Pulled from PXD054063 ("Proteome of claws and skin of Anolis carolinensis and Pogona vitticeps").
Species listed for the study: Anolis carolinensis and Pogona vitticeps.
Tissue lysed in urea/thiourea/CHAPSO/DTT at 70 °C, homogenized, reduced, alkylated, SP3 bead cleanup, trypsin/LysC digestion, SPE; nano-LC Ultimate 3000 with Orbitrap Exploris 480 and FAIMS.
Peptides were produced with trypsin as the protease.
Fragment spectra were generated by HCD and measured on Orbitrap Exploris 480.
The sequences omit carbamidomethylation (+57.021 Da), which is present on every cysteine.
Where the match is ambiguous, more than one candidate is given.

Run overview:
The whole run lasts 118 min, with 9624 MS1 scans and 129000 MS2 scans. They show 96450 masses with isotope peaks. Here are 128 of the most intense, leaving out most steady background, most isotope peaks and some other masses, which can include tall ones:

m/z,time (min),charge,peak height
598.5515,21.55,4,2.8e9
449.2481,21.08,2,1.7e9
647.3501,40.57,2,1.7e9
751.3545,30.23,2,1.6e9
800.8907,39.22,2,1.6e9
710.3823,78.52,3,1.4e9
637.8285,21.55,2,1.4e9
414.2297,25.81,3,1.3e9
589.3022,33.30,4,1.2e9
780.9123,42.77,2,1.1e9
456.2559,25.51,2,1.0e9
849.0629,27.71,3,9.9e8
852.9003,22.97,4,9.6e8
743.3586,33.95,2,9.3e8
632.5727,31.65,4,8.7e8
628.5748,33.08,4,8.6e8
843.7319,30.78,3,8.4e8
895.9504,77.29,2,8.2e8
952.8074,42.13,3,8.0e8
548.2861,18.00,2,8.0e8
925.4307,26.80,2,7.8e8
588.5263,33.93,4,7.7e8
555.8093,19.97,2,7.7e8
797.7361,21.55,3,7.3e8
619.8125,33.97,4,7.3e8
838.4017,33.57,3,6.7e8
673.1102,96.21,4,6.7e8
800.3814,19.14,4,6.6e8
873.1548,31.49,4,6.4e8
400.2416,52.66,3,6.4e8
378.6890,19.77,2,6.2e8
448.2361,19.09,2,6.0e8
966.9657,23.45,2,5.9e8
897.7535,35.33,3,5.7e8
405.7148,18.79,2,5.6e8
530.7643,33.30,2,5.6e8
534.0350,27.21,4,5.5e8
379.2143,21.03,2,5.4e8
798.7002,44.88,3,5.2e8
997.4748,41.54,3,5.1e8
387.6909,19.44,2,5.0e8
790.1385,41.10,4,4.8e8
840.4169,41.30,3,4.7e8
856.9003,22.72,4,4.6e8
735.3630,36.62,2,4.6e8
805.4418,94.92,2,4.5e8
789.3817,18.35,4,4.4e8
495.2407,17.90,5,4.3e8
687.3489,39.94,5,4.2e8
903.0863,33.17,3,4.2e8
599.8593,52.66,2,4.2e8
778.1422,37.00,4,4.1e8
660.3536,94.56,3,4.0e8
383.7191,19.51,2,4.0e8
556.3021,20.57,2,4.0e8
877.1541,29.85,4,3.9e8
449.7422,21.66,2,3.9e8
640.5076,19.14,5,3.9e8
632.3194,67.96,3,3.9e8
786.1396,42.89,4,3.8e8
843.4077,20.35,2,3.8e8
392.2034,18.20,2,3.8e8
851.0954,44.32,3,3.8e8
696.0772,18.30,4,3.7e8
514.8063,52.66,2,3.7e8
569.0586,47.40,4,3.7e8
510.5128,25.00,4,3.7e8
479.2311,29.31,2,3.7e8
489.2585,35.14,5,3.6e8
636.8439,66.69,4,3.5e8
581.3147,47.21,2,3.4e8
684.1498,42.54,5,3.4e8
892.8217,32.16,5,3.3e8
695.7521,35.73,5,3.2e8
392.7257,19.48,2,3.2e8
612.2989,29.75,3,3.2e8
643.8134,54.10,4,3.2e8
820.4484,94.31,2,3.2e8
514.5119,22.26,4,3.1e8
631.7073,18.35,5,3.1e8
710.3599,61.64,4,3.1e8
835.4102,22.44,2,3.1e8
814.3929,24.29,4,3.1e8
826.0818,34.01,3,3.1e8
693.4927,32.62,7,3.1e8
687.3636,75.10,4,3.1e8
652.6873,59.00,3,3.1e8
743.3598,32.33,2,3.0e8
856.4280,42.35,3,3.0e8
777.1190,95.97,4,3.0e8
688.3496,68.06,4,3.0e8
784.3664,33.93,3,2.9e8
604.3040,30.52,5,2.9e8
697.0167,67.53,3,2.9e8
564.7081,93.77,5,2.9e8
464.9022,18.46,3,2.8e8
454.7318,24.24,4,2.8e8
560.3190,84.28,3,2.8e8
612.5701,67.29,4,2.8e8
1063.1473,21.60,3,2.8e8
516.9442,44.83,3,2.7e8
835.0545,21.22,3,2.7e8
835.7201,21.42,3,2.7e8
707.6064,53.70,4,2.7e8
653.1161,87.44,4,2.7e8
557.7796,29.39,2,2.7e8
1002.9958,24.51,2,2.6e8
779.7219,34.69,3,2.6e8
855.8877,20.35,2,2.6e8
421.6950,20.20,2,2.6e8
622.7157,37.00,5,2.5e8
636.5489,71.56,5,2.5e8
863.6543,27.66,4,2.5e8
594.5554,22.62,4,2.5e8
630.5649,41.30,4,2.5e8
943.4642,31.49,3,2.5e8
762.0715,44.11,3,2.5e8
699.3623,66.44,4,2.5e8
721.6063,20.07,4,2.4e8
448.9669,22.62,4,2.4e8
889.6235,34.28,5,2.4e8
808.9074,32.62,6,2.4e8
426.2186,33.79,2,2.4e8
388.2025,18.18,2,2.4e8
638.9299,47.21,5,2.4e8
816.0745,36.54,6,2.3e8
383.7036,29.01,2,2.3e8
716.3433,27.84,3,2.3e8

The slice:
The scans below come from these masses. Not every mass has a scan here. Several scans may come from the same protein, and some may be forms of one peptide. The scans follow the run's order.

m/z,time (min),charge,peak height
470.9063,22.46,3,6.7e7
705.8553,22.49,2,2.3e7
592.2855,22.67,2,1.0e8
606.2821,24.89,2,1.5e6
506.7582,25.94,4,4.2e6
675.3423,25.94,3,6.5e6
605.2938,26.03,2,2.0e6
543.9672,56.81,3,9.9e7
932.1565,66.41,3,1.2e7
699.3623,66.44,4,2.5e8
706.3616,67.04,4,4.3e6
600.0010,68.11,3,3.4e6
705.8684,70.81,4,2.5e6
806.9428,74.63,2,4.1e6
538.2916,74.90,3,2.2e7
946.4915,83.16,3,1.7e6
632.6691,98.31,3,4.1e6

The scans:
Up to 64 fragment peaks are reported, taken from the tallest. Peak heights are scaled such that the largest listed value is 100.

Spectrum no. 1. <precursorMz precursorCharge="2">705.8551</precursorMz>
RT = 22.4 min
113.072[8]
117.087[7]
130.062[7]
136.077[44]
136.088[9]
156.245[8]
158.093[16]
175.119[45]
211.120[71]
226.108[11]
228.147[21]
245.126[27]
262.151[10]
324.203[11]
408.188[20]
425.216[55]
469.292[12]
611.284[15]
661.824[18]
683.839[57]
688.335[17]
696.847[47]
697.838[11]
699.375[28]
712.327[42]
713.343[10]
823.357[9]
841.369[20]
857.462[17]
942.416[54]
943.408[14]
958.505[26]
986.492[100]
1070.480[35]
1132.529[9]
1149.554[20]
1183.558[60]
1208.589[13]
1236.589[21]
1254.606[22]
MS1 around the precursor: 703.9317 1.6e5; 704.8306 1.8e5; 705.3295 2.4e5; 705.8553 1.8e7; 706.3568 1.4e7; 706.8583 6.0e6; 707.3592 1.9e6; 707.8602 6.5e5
Putative peptide: ARLQTETGEYSR
Probability correct: 0.99
Also possible: nothing close
From: Myosin-4-like (LOC110075058, A0ABM5FMB9)
Identified fragments:
immonium Y: 136.077
y1-NH3: 158.093
y1: 175.119
b2-NH3: 211.120
b2: 228.147
y2-NH3: 245.126
y2: 262.151
b3-NH3: 324.203
y3-NH3: 408.188
y3: 425.216
b4: 469.292
y5: 611.284
y11-NH3^2: 661.824
prec-H2O^2: 696.847
b6: 699.375
y6: 712.327
y7-H2O: 823.357
y7: 841.369
b8: 857.462
y8: 942.416
b9: 986.492
y9: 1070.480
b10-NH3: 1132.529
b10: 1149.554
y10: 1183.558
a11: 1208.589
b11: 1236.589

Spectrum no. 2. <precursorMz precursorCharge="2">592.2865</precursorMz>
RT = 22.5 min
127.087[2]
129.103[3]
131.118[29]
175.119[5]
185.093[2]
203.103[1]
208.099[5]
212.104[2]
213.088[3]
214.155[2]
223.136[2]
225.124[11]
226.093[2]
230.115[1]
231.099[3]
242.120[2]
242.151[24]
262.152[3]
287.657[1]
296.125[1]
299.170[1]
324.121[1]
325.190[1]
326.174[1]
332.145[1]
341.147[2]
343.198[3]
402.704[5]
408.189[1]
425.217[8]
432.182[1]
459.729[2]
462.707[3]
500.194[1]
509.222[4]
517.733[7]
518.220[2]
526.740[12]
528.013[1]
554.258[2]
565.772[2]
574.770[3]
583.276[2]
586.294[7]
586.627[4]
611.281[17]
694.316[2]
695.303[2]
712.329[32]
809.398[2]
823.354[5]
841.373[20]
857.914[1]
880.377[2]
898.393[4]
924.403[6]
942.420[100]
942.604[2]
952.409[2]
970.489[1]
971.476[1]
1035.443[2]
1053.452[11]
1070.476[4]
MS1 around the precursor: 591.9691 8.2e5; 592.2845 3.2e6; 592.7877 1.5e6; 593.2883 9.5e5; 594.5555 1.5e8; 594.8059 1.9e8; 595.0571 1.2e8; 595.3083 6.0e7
Relative to scan 1, the neutral mass is about 227.14 Da lighter. The peaks in common include scan 1's y1, y2, y3, y5, y6, y7, y8 and y9. Moved by the same mass: scan 1's b4 to 242.151 (b2 here).
Putative peptide: LQTETGEYSR
Probability correct: 0.99
Also possible: nothing close
From: Myosin-4-like (LOC110075058, A0ABM5FMB9)
Identified fragments:
y1: 175.119
internal TE-CO: 203.103
internal QT-H2O: 212.104
internal TE-H2O: 213.088
a2: 214.155
b2-NH3: 225.124
internal QT: 230.115
internal TE: 231.099
b2: 242.151
y2: 262.152
b3-H2O: 325.190
b3-NH3: 326.174
internal TET: 332.145
b3: 343.198
y3-NH3: 408.189
y3: 425.217
y8-H2O^2: 462.707
y9-H2O^2: 526.740
y4: 554.258
prec-H2O^2: 583.276
y5: 611.281
y6-H2O: 694.316
y6-NH3: 695.303
y6: 712.329
y7-H2O: 823.354
y7: 841.373
y8-H2O: 924.403
y8: 942.420
y9-NH3: 1053.452
y9: 1070.476

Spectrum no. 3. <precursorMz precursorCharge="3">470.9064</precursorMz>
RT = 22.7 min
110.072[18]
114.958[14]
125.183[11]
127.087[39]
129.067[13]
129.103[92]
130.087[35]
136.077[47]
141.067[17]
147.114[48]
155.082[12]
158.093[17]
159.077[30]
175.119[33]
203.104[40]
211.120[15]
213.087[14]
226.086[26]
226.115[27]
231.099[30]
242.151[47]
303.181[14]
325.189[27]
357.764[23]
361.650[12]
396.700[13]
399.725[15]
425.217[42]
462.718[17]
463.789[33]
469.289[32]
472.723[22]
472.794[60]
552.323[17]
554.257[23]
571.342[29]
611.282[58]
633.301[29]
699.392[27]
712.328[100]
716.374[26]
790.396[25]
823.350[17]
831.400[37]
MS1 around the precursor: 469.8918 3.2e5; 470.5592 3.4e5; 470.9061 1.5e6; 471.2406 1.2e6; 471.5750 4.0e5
The same neutral mass as scan 1, in a different charge state and at about the same time. Recurring here: scan 1's b4, y1, y3, y5 and y6.
Putative peptide: ARLQTETGEYSR
Probability correct: 0.99
Also possible: nothing close
From: Myosin-4-like (LOC110075058, A0ABM5FMB9)
Identified fragments:
immonium Y: 136.077
y1-NH3: 158.093
y1: 175.119
b2-NH3: 211.120
y3: 425.217
b4: 469.289
b5-H2O: 552.323
y4: 554.257
y5: 611.282
b6: 699.392
y6: 712.328
y7-H2O: 823.350

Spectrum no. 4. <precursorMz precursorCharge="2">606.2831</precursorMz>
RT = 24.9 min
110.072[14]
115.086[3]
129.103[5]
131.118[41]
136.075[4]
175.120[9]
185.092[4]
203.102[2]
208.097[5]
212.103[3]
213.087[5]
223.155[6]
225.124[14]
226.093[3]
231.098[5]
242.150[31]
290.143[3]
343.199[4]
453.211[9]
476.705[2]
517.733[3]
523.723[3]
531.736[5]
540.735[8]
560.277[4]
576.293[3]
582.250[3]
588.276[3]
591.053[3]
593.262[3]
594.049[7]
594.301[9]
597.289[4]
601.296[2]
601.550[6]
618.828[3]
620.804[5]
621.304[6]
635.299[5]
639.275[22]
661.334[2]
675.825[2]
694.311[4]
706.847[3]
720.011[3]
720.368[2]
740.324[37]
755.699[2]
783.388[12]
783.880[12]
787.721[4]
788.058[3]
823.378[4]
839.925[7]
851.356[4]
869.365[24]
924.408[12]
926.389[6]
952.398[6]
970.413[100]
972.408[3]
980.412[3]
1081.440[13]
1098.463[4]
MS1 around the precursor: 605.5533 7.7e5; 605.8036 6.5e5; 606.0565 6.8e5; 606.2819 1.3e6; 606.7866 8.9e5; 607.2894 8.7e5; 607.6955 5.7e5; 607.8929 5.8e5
Against scan 2, the neutral mass is about 27.99 Da heavier. Shared peaks include scan 2's b2, b3 and y1. Shifted by that mass: scan 2's y2 to 290.143, y3 to 453.211, y4 to 582.250, y5 to 639.275, y6 to 740.324.
Putative peptide: LQTETGEYS(fo)R
Probability correct: 0.90
Also possible: nothing close
From: Myosin-4-like (LOC110075058, A0ABM5FMB9)
Identified fragments:
immonium Y: 136.075
y1: 175.120
internal TE-CO: 203.102
internal TE-H2O: 213.087
b2-NH3: 225.124
internal TE: 231.098
b2: 242.150
y2: 290.143
b3: 343.199
y3: 453.211
y8-H2O^2: 476.705
y9-H2O^2: 540.735
y4: 582.250
y5: 639.275
y6: 740.324
y7-H2O: 851.356
y7: 869.365
y8-H2O: 952.398
y8: 970.413
y9-NH3: 1081.440
y9: 1098.463

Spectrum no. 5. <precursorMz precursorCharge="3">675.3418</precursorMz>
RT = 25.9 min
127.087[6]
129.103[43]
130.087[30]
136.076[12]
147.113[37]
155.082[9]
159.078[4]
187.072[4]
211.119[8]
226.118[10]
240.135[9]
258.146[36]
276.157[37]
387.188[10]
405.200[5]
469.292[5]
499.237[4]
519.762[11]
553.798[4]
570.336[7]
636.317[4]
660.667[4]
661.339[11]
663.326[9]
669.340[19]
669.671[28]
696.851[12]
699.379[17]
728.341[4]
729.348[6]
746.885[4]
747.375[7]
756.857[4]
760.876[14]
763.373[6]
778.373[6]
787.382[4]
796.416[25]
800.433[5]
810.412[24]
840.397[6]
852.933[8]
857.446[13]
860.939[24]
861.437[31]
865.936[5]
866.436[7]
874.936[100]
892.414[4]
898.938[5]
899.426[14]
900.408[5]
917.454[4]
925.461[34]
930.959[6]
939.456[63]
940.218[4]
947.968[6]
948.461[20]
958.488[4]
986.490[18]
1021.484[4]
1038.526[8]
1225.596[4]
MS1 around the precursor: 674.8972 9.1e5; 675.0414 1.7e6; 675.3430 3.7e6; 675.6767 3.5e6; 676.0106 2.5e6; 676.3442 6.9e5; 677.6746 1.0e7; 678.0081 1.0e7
Relative to scan 3, the neutral mass is about 613.31 Da heavier. Shared peaks include scan 3's b4 and b6. Shifted by that mass: scan 3's y3 to 1038.526 (y8 here).
Putative peptide: ARLQTETGEYSRQVEEK
Probability correct: 0.99
Also possible: nothing close
From: Myosin-4-like (LOC110075058, A0ABM5FMB9)
Identified fragments:
y1-H2O: 129.103
y1-NH3: 130.087
immonium Y: 136.076
y1: 147.113
internal TG: 159.078
internal GE: 187.072
b2-NH3: 211.119
y2-H2O: 258.146
y2: 276.157
y3-H2O: 387.188
y3: 405.200
b4: 469.292
y8^2: 519.762
b5: 570.336
y11^2: 663.326
prec-H2O^3: 669.340
prec-NH3^3: 669.671
b12^2: 696.851
b6: 699.379
b13^2: 760.876
y13^2: 778.373
b7: 800.433
b14^2: 810.412
b8: 857.446
b15-H2O^2: 865.936
b15-H2O^2 isotope: 866.436
b15^2: 874.936
y15^2: 898.938
b16^2: 939.456
b9: 986.490
y8-NH3: 1021.484
y8: 1038.526

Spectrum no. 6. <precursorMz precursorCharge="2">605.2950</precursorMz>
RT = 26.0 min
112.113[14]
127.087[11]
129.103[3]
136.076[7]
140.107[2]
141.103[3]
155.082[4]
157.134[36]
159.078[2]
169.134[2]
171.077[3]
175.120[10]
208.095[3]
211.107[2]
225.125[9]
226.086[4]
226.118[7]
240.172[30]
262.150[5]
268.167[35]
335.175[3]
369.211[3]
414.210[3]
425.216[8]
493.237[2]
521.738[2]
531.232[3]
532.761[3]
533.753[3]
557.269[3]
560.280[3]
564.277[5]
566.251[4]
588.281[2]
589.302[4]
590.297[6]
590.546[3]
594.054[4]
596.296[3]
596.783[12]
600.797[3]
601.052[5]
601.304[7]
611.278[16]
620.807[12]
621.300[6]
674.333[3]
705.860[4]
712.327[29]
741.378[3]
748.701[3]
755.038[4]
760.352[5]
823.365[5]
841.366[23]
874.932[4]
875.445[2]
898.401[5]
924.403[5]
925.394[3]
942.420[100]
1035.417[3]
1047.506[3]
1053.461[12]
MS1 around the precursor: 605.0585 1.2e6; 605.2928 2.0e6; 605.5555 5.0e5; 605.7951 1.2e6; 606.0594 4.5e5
Against scan 2, the neutral mass is about 26.02 Da heavier. Recurring here: scan 2's y1, y2, y3, y5, y6, y7 and y8. Moved by the same mass: scan 2's b2 to 268.167, b3 to 369.211.
Putative peptide: (+26)-LQTETGEYSR
Probability correct: 0.85
Also possible: nothing close
From: Myosin-4-like (LOC110075058, A0ABM5FMB9)
Identified fragments:
a1: 112.113
immonium Y: 136.076
b1: 140.107
internal TG: 159.078
y1: 175.120
a2: 240.172
y2: 262.150
b2: 268.167
b3: 369.211
y3: 425.216
prec-H2O^2: 596.296
prec-NH3^2: 596.783
y5: 611.278
y6: 712.327
y7-H2O: 823.365
y7: 841.366
y8-H2O: 924.403
y8-NH3: 925.394
y8: 942.420
y9-NH3: 1053.461

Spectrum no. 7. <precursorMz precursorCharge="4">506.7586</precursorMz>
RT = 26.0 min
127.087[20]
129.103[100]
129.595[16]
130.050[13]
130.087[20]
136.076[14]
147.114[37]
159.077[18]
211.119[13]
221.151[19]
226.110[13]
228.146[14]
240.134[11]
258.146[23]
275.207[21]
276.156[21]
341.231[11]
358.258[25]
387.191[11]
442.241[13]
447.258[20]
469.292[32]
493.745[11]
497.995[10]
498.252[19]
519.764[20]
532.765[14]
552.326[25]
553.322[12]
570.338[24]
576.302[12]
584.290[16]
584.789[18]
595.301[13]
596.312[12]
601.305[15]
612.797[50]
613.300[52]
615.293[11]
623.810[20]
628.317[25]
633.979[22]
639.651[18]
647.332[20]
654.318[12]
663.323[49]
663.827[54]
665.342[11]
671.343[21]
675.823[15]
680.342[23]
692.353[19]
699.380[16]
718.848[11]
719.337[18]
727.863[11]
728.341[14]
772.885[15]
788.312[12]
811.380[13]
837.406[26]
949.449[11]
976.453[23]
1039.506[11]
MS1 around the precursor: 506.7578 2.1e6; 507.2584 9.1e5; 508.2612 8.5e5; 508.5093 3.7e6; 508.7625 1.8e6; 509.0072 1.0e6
The same neutral mass as scan 5, at another charge and at about the same time. Recurring here: that scan's b4, b5, b6, y1, y2, y8^2 and y11^2.
Putative peptide: ARLQTETGEYSRQVEEK
Probability correct: 0.99
Also possible: nothing close
From: Myosin-4-like (LOC110075058, A0ABM5FMB9)
Identified fragments:
y1-H2O: 129.103
y1-NH3: 130.087
immonium Y: 136.076
y1: 147.114
b2-NH3: 211.119
b2: 228.146
y2-H2O: 258.146
y2: 276.156
b3: 341.231
y3-H2O: 387.191
b4: 469.292
b9^2: 493.745
y8^2: 519.764
b5-H2O: 552.326
b5: 570.338
y9^2: 584.290
y9^2 isotope: 584.789
y10^2: 612.797
y10^2 isotope: 613.300
y5-NH3: 615.293
y11-H2O^2: 654.318
y11^2: 663.323
y11^2 isotope: 663.827
b6: 699.380
y12-H2O^2: 718.848
y12-NH3^2: 719.337

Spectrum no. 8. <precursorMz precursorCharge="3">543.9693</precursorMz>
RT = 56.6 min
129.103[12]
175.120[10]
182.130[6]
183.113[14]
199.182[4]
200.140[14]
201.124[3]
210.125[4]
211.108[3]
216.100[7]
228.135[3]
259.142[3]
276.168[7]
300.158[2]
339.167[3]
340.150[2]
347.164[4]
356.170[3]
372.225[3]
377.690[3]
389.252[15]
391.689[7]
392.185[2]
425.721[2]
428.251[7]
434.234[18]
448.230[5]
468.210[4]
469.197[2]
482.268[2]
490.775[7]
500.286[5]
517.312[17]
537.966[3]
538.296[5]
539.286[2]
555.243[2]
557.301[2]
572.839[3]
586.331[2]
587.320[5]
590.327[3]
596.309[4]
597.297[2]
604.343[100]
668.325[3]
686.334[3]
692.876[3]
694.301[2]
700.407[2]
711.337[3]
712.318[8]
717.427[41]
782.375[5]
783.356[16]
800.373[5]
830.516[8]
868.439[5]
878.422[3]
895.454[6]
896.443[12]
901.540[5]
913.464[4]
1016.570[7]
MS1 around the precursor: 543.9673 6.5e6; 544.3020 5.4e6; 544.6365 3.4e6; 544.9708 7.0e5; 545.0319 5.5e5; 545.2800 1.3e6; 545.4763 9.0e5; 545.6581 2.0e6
Putative peptide: QVEEKDALISQLTR
Probability correct: 0.99
Also possible: nothing close
From: Myosin-4-like (LOC110075058, A0ABM5FMB9)
Identified fragments:
y1: 175.120
internal IS-H2O: 183.113
a2: 200.140
internal IS: 201.124
b2-H2O: 210.125
b2-NH3: 211.108
internal SQ: 216.100
b2: 228.135
y2-NH3: 259.142
y2: 276.168
internal DAL: 300.158
b3-H2O: 339.167
b3-NH3: 340.150
b6-H2O^2: 356.170
y3-NH3: 372.225
y3: 389.252
b7-H2O^2: 391.689
b7-NH3^2: 392.185
internal KDAL: 428.251
b8-H2O^2: 448.230
b4-H2O: 468.210
b4-NH3: 469.197
y4-NH3: 500.286
y4: 517.312
prec-H2O^3: 537.966
prec-NH3^3: 538.296
b10^2: 557.301
y10^2: 572.839
y5-H2O: 586.331
y5-NH3: 587.320
b5-H2O: 596.309
b5-NH3: 597.297
y5: 604.343
y12-H2O^2: 692.876
y6-NH3: 700.407
b6-H2O: 711.337
b6-NH3: 712.318
y6: 717.427
b7-H2O: 782.375
b7-NH3: 783.356
b7: 800.373
y7: 830.516
b8-H2O: 895.454
b8-NH3: 896.443
y8: 901.540
b8: 913.464
y9: 1016.570

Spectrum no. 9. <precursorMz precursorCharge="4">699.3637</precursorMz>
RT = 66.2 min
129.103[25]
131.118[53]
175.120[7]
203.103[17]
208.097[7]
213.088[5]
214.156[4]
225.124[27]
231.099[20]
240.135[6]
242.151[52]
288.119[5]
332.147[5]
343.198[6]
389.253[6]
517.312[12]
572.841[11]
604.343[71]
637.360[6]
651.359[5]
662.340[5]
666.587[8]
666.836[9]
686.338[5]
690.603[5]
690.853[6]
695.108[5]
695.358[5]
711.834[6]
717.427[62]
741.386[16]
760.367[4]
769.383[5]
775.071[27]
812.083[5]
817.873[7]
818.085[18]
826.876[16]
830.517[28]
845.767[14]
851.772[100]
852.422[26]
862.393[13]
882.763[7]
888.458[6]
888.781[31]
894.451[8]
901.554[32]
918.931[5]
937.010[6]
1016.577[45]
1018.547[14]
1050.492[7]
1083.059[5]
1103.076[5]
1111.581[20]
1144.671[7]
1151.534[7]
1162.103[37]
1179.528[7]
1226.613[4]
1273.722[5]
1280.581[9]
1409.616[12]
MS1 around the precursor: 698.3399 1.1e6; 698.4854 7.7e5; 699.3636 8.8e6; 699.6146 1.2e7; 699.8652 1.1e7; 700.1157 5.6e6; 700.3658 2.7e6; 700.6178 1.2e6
Against scan 8, the neutral mass is about 1164.54 Da heavier. Shared peaks include scan 8's y3, y4, y5, y6, y7, y8, y9 and y10^2.
Putative peptide: LQTETGEYSRQVEEKDALISQLTR
Probability correct: 0.99
Also possible: nothing close
From: Myosin-4-like (LOC110075058, A0ABM5FMB9)
Identified fragments:
y1: 175.120
internal TE-CO: 203.103
internal TE-H2O: 213.088
a2: 214.156
b2-NH3: 225.124
internal TE: 231.099
b2: 242.151
internal ETG: 288.119
internal TET: 332.147
b3: 343.198
y3: 389.253
y4: 517.312
y10^2: 572.841
y5: 604.343
y11^2: 637.360
prec-NH3^4: 695.108
prec-NH3^4 isotope: 695.358
y6: 717.427
y19^3: 741.386
y20^3: 775.071
y21^3: 818.085
y7: 830.517
y22^3: 851.772
y23^3: 894.451
y8: 901.554
y16^2: 937.010
y9: 1016.577
y17^2: 1018.547
y18^2: 1083.059
y19-NH3^2: 1103.076
y19^2: 1111.581
y10: 1144.671
y20^2: 1162.103
y21^2: 1226.613
y11: 1273.722

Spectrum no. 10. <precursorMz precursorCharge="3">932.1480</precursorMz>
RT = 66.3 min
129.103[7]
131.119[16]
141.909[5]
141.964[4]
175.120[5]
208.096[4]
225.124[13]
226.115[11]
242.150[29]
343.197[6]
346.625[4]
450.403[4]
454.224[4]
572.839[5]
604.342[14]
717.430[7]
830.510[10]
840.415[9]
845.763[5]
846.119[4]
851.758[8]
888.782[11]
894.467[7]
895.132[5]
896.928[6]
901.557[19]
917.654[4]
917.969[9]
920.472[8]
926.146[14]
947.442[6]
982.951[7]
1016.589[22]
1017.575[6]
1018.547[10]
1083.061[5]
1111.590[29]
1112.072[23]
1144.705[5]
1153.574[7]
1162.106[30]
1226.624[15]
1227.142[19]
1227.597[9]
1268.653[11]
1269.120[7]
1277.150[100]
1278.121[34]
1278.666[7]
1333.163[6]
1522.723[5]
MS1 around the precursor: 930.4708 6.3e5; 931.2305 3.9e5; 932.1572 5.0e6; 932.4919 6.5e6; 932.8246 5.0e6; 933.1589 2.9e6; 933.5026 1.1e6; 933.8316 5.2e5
The same neutral mass as scan 9, at another charge and at about the same time. Recurring here: scan 9's y8, y9, y10^2, y17^2, y18^2, y19^2, y20^2 and y21^2.
Putative peptide: LQTETGEYSRQVEEKDALISQLTR
Probability correct: 0.99
Also possible: nothing close
From: Myosin-4-like (LOC110075058, A0ABM5FMB9)
Identified fragments:
y1: 175.120
b2-NH3: 225.124
b2: 242.150
b3: 343.197
b4-H2O: 454.224
y10^2: 572.839
y5: 604.342
y6: 717.430
y7: 830.510
y8: 901.557
prec-H2O^3: 926.146
b16^2: 947.442
b17^2: 982.951
y9: 1016.589
y17^2: 1018.547
y18^2: 1083.061
y19^2: 1111.590
y20-NH3^2: 1153.574
y20^2: 1162.106
y21^2: 1226.624
y22-NH3^2: 1268.653
y22^2: 1277.150

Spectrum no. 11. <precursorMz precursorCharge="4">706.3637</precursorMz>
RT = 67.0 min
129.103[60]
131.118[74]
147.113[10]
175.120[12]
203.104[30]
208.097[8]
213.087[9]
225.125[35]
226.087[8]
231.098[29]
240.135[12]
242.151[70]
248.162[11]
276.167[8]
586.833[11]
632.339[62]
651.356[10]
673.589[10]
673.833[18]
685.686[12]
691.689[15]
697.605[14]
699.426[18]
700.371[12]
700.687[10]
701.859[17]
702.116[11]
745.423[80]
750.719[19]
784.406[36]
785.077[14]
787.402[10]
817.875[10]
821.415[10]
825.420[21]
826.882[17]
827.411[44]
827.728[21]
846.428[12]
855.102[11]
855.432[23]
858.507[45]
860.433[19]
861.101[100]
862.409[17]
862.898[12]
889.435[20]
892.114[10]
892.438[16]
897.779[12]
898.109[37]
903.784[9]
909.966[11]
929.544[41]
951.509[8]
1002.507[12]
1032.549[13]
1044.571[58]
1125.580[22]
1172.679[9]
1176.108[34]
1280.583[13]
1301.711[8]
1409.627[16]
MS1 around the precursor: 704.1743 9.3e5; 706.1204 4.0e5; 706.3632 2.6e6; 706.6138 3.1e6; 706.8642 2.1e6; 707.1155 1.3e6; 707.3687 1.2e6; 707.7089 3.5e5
Relative to scan 9, this peptide measures about 28.00 Da heavier. The peaks in common include that scan's b2 and y1. Shifted by that mass: that scan's y5 to 632.339, y6 to 745.423, y7 to 858.507, y8 to 929.544, y9 to 1044.571.
Putative peptide: LQTETGEYSRQVEEKDALIS(fo)QLTR
Probability correct: 0.80
Also possible: nothing close
From: Myosin-4-like (LOC110075058, A0ABM5FMB9), if the peptide is right
Identified fragments:
y1: 175.120
internal TE-CO: 203.104
internal TE-H2O: 213.087
b2-NH3: 225.125
internal TE: 231.098
b2: 242.151
y2: 276.167
y10^2: 586.833
y5: 632.339
y11^2: 651.356
prec-H2O^4: 701.859
prec-H2O^4 isotope: 702.116
y6: 745.423
y19^3: 750.719
y20^3: 784.406
y21^3: 827.411
y7: 858.507
y22^3: 861.101
y23^3: 903.784
y8: 929.544
y17^2: 1032.549
y9: 1044.571
y19^2: 1125.580
y10: 1172.679
y20^2: 1176.108
y11: 1301.711

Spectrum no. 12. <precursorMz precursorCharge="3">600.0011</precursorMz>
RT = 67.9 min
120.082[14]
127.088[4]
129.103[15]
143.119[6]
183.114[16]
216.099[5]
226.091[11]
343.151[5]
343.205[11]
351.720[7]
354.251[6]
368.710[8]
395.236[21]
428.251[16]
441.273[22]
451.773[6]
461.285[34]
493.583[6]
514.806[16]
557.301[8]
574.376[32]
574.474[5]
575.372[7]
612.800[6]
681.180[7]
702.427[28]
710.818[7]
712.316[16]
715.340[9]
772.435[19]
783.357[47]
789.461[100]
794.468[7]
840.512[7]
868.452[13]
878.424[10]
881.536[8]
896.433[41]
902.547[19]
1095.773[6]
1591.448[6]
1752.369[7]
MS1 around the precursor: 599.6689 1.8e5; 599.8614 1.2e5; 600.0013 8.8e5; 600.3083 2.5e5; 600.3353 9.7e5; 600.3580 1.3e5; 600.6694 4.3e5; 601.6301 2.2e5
Putative peptide: (pyro)-QVEEKDALISQLTRGK
Probability correct: 0.90
Also possible: nothing close
From: Myosin-4-like (LOC110075058, A0ABM5FMB9)
Identified fragments:
y1-H2O: 129.103
a2: 183.114
internal SQ: 216.099
y3-NH3: 343.205
y6^2: 351.720
y7^2: 395.236
internal KDAL: 428.251
y8^2: 451.773
y4: 461.285
y5: 574.376
b11^2: 612.800
y6: 702.427
b6: 712.316
y7-NH3: 772.435
b7: 783.357
y7: 789.461
b8-H2O: 878.424
b8: 896.433
y8: 902.547

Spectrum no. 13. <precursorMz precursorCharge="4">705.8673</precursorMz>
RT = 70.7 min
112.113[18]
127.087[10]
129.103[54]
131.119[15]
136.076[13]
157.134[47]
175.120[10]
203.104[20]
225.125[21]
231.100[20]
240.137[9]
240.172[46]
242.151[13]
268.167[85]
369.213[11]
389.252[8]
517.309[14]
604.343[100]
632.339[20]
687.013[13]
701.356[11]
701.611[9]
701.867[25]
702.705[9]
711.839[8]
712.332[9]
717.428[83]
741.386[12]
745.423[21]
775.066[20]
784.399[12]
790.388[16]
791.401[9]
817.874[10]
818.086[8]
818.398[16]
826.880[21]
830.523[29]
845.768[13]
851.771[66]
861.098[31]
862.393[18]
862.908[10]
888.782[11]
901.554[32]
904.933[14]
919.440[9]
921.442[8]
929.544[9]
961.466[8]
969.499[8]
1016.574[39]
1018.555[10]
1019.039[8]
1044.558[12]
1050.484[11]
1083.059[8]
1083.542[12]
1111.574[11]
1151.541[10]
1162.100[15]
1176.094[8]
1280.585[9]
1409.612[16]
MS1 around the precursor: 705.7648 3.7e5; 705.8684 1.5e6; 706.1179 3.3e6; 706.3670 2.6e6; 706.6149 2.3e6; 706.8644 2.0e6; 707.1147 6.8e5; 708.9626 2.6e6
Compared with scan 9, this peptide measures about 26.01 Da heavier. Shared peaks include scan 9's y17^2, y18^2, y19^2, y19^3, y20^2, y20^3, y21^3 and y22^3. Shifted by that mass: that scan's b2 to 268.167, b3 to 369.213.
Putative peptide: (+26)-LQTETGEYSRQVEEKDALISQLTR
Probability correct: 0.70
Also possible: nothing close
From: Myosin-4-like (LOC110075058, A0ABM5FMB9), if the peptide is right
Identified fragments:
a1: 112.113
immonium Y: 136.076
y1: 175.120
internal TE-CO: 203.104
internal TE: 231.100
a2: 240.172
internal QL: 242.151
b2: 268.167
b3: 369.213
y3: 389.252
y4: 517.309
y5: 604.343
prec-H2O^4: 701.356
prec-NH3^4: 701.611
prec-NH3^4 isotope: 701.867
y6: 717.428
y19^3: 741.386
y20^3: 775.066
y21^3: 818.086
y7: 830.523
y22^3: 851.771
y8: 901.554
y9: 1016.574
y17^2: 1018.555
y18^2: 1083.059
y19^2: 1111.574
y20^2: 1162.100

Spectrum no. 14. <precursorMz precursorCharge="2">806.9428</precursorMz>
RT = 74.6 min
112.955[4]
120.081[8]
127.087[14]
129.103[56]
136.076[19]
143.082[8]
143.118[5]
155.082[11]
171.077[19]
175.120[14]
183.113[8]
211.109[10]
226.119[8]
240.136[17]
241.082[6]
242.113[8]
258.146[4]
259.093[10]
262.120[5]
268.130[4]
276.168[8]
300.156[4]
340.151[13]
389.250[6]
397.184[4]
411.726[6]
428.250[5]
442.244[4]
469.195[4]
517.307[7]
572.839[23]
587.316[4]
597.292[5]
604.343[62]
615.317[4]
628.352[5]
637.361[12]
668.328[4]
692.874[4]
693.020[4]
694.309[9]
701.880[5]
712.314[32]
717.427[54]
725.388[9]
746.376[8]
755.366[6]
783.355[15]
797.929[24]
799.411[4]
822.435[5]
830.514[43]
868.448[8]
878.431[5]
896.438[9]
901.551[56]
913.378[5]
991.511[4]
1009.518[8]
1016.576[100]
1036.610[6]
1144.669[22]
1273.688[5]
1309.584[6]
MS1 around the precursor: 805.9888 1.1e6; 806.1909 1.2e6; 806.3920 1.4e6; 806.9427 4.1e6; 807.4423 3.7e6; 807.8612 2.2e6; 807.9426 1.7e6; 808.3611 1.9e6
Against scan 8, the neutral mass is about 17.02 Da lighter. Recurring here: scan 8's y3, y4, y5, y6, y7, y8, y9 and y10^2. Moved by the same mass: scan 8's b7 to 783.355, b8 to 896.438.
Putative peptide: (pyro)-QVEEKDALISQLTR
Probability correct: 0.90
Also possible: nothing close
From: Myosin-4-like (LOC110075058, A0ABM5FMB9)
Identified fragments:
y1: 175.120
a2: 183.113
b2: 211.109
internal EK-H2O: 240.136
internal EE-H2O: 241.082
internal EK: 258.146
internal EE: 259.093
y2: 276.168
internal DAL: 300.156
b3: 340.151
y3: 389.250
internal KDAL: 428.250
b4: 469.195
y4: 517.307
y10^2: 572.839
y5-NH3: 587.316
b5: 597.292
y5: 604.343
y11-H2O^2: 628.352
y11^2: 637.361
y12-H2O^2: 692.874
b6-H2O: 694.309
y12^2: 701.880
b6: 712.314
y6: 717.427
b7: 783.355
prec-H2O^2: 797.929
y7: 830.514
a8: 868.448
b8-H2O: 878.431
b8: 896.438
y8: 901.551
b9-H2O: 991.511
b9: 1009.518
y9: 1016.576
y10: 1144.669

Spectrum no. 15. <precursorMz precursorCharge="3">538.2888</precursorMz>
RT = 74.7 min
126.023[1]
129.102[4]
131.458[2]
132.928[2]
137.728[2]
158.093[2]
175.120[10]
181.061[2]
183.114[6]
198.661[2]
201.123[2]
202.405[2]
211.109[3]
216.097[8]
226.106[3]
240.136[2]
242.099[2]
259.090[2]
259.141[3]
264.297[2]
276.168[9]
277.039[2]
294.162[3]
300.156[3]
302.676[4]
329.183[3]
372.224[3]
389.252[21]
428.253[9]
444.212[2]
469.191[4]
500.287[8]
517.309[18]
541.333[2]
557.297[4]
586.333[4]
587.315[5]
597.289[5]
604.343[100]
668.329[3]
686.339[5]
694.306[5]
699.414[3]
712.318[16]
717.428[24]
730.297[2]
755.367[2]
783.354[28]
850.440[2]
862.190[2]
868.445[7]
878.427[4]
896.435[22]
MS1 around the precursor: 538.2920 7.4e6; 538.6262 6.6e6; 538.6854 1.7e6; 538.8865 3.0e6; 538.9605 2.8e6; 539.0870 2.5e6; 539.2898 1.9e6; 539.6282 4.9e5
Same neutral mass as scan 14, in a different charge state and at about the same time. Recurring here: scan 14's b7, b8, y1, y2, y3, y4, y5 and y6.
Putative peptide: (pyro)-QVEEKDALISQLTR
Probability correct: 0.90
Also possible: nothing close
From: Myosin-4-like (LOC110075058, A0ABM5FMB9)
Identified fragments:
y1-NH3: 158.093
y1: 175.120
a2: 183.114
internal IS: 201.123
b2: 211.109
internal SQ: 216.097
y2-NH3: 259.141
y2: 276.168
y5-NH3^2: 294.162
internal DAL: 300.156
y5^2: 302.676
internal ISQ: 329.183
y3-NH3: 372.224
y3: 389.252
internal KDAL: 428.253
internal EKDA: 444.212
b4: 469.191
y4-NH3: 500.287
y4: 517.309
y5-H2O: 586.333
y5-NH3: 587.315
b5: 597.289
y5: 604.343
b6-H2O: 694.306
y6-H2O: 699.414
b6: 712.318
y6: 717.428
b7: 783.354
a8: 868.445
b8-H2O: 878.427
b8: 896.435

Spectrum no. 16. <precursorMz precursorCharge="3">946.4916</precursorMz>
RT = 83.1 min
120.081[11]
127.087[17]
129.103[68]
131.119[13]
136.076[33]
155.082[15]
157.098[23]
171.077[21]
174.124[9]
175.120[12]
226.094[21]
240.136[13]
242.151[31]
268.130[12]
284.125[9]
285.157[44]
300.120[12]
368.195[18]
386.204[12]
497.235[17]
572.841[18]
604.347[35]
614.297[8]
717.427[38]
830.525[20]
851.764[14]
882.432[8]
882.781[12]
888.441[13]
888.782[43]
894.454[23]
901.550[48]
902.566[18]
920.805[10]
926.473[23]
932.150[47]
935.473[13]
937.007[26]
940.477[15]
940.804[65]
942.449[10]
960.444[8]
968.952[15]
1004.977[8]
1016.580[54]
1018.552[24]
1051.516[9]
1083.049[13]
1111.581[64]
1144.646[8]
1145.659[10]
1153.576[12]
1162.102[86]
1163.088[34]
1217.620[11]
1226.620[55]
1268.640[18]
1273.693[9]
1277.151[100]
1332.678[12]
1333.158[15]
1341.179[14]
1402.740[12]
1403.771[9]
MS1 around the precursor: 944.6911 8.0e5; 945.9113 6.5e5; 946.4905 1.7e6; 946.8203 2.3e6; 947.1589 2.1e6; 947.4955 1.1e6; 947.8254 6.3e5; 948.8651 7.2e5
Compared with scan 9, the neutral mass is about 43.03 Da heavier. Shared peaks include that scan's y10^2, y16^2, y17^2, y19^2, y20^2, y21^2, y22^3 and y23^3.
Putative peptide: (carb)-LQTETGEYSRQVEEKDALISQLTR
Probability correct: 0.85
Also possible: nothing close
From: Myosin-4-like (LOC110075058, A0ABM5FMB9)
Identified fragments:
a1: 129.103
immonium Y: 136.076
b1: 157.098
y1: 175.120
internal QL: 242.151
b2-NH3: 268.130
b2: 285.157
b3-H2O: 368.195
b3: 386.204
b4-H2O: 497.235
y10^2: 572.841
y5: 604.347
y6: 717.427
y7: 830.525
y22^3: 851.764
y23^3: 894.454
y8: 901.550
y16^2: 937.007
prec-H2O^3: 940.477
prec-NH3^3: 940.804
b16-NH3^2: 960.444
b16^2: 968.952
y9: 1016.580
y17^2: 1018.552
y19^2: 1111.581
y20-NH3^2: 1153.576
y20^2: 1162.102
y21-H2O^2: 1217.620
y21^2: 1226.620
y22-NH3^2: 1268.640
y22^2: 1277.151
y23-NH3^2: 1332.678
y23^2: 1341.179
y12: 1402.740

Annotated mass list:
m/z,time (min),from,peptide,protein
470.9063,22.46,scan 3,ARLQTETGEYSR,Myosin-4-like (A0ABM5FMB9)
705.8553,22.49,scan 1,ARLQTETGEYSR,Myosin-4-like (A0ABM5FMB9)
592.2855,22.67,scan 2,LQTETGEYSR,Myosin-4-like (A0ABM5FMB9)
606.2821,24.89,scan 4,LQTETGEYS(fo)R,Myosin-4-like (A0ABM5FMB9)
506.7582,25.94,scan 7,ARLQTETGEYSRQVEEK,Myosin-4-like (A0ABM5FMB9)
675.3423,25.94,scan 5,ARLQTETGEYSRQVEEK,Myosin-4-like (A0ABM5FMB9)
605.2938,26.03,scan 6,(+26)-LQTETGEYSR,Myosin-4-like (A0ABM5FMB9)
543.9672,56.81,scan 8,QVEEKDALISQLTR,Myosin-4-like (A0ABM5FMB9)
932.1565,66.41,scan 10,LQTETGEYSRQVEEKDALISQLTR,Myosin-4-like (A0ABM5FMB9)
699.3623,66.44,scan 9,LQTETGEYSRQVEEKDALISQLTR,Myosin-4-like (A0ABM5FMB9)
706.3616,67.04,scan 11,LQTETGEYSRQVEEKDALIS(fo)QLTR (uncertain),"Myosin-4-like (A0ABM5FMB9), if the peptide is right"
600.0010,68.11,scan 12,(pyro)-QVEEKDALISQLTRGK,Myosin-4-like (A0ABM5FMB9)
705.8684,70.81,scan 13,(+26)-LQTETGEYSRQVEEKDALISQLTR (uncertain),"Myosin-4-like (A0ABM5FMB9), if the peptide is right"
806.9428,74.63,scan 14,(pyro)-QVEEKDALISQLTR,Myosin-4-like (A0ABM5FMB9)
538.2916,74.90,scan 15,(pyro)-QVEEKDALISQLTR,Myosin-4-like (A0ABM5FMB9)
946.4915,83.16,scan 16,(carb)-LQTETGEYSRQVEEKDALISQLTR,Myosin-4-like (A0ABM5FMB9)
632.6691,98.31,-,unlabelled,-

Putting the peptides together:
- Scans 1, 2, 3, 4, 5, 6, 7, 8, 9, 10, 12, 14, 15 and 16: 6 peptides of Myosin-4-like (LOC110075058, A0ABM5FMB9). These scans cover residues 1279-1306 of its 1936 residues. Scans 11 and 13 may belong here too.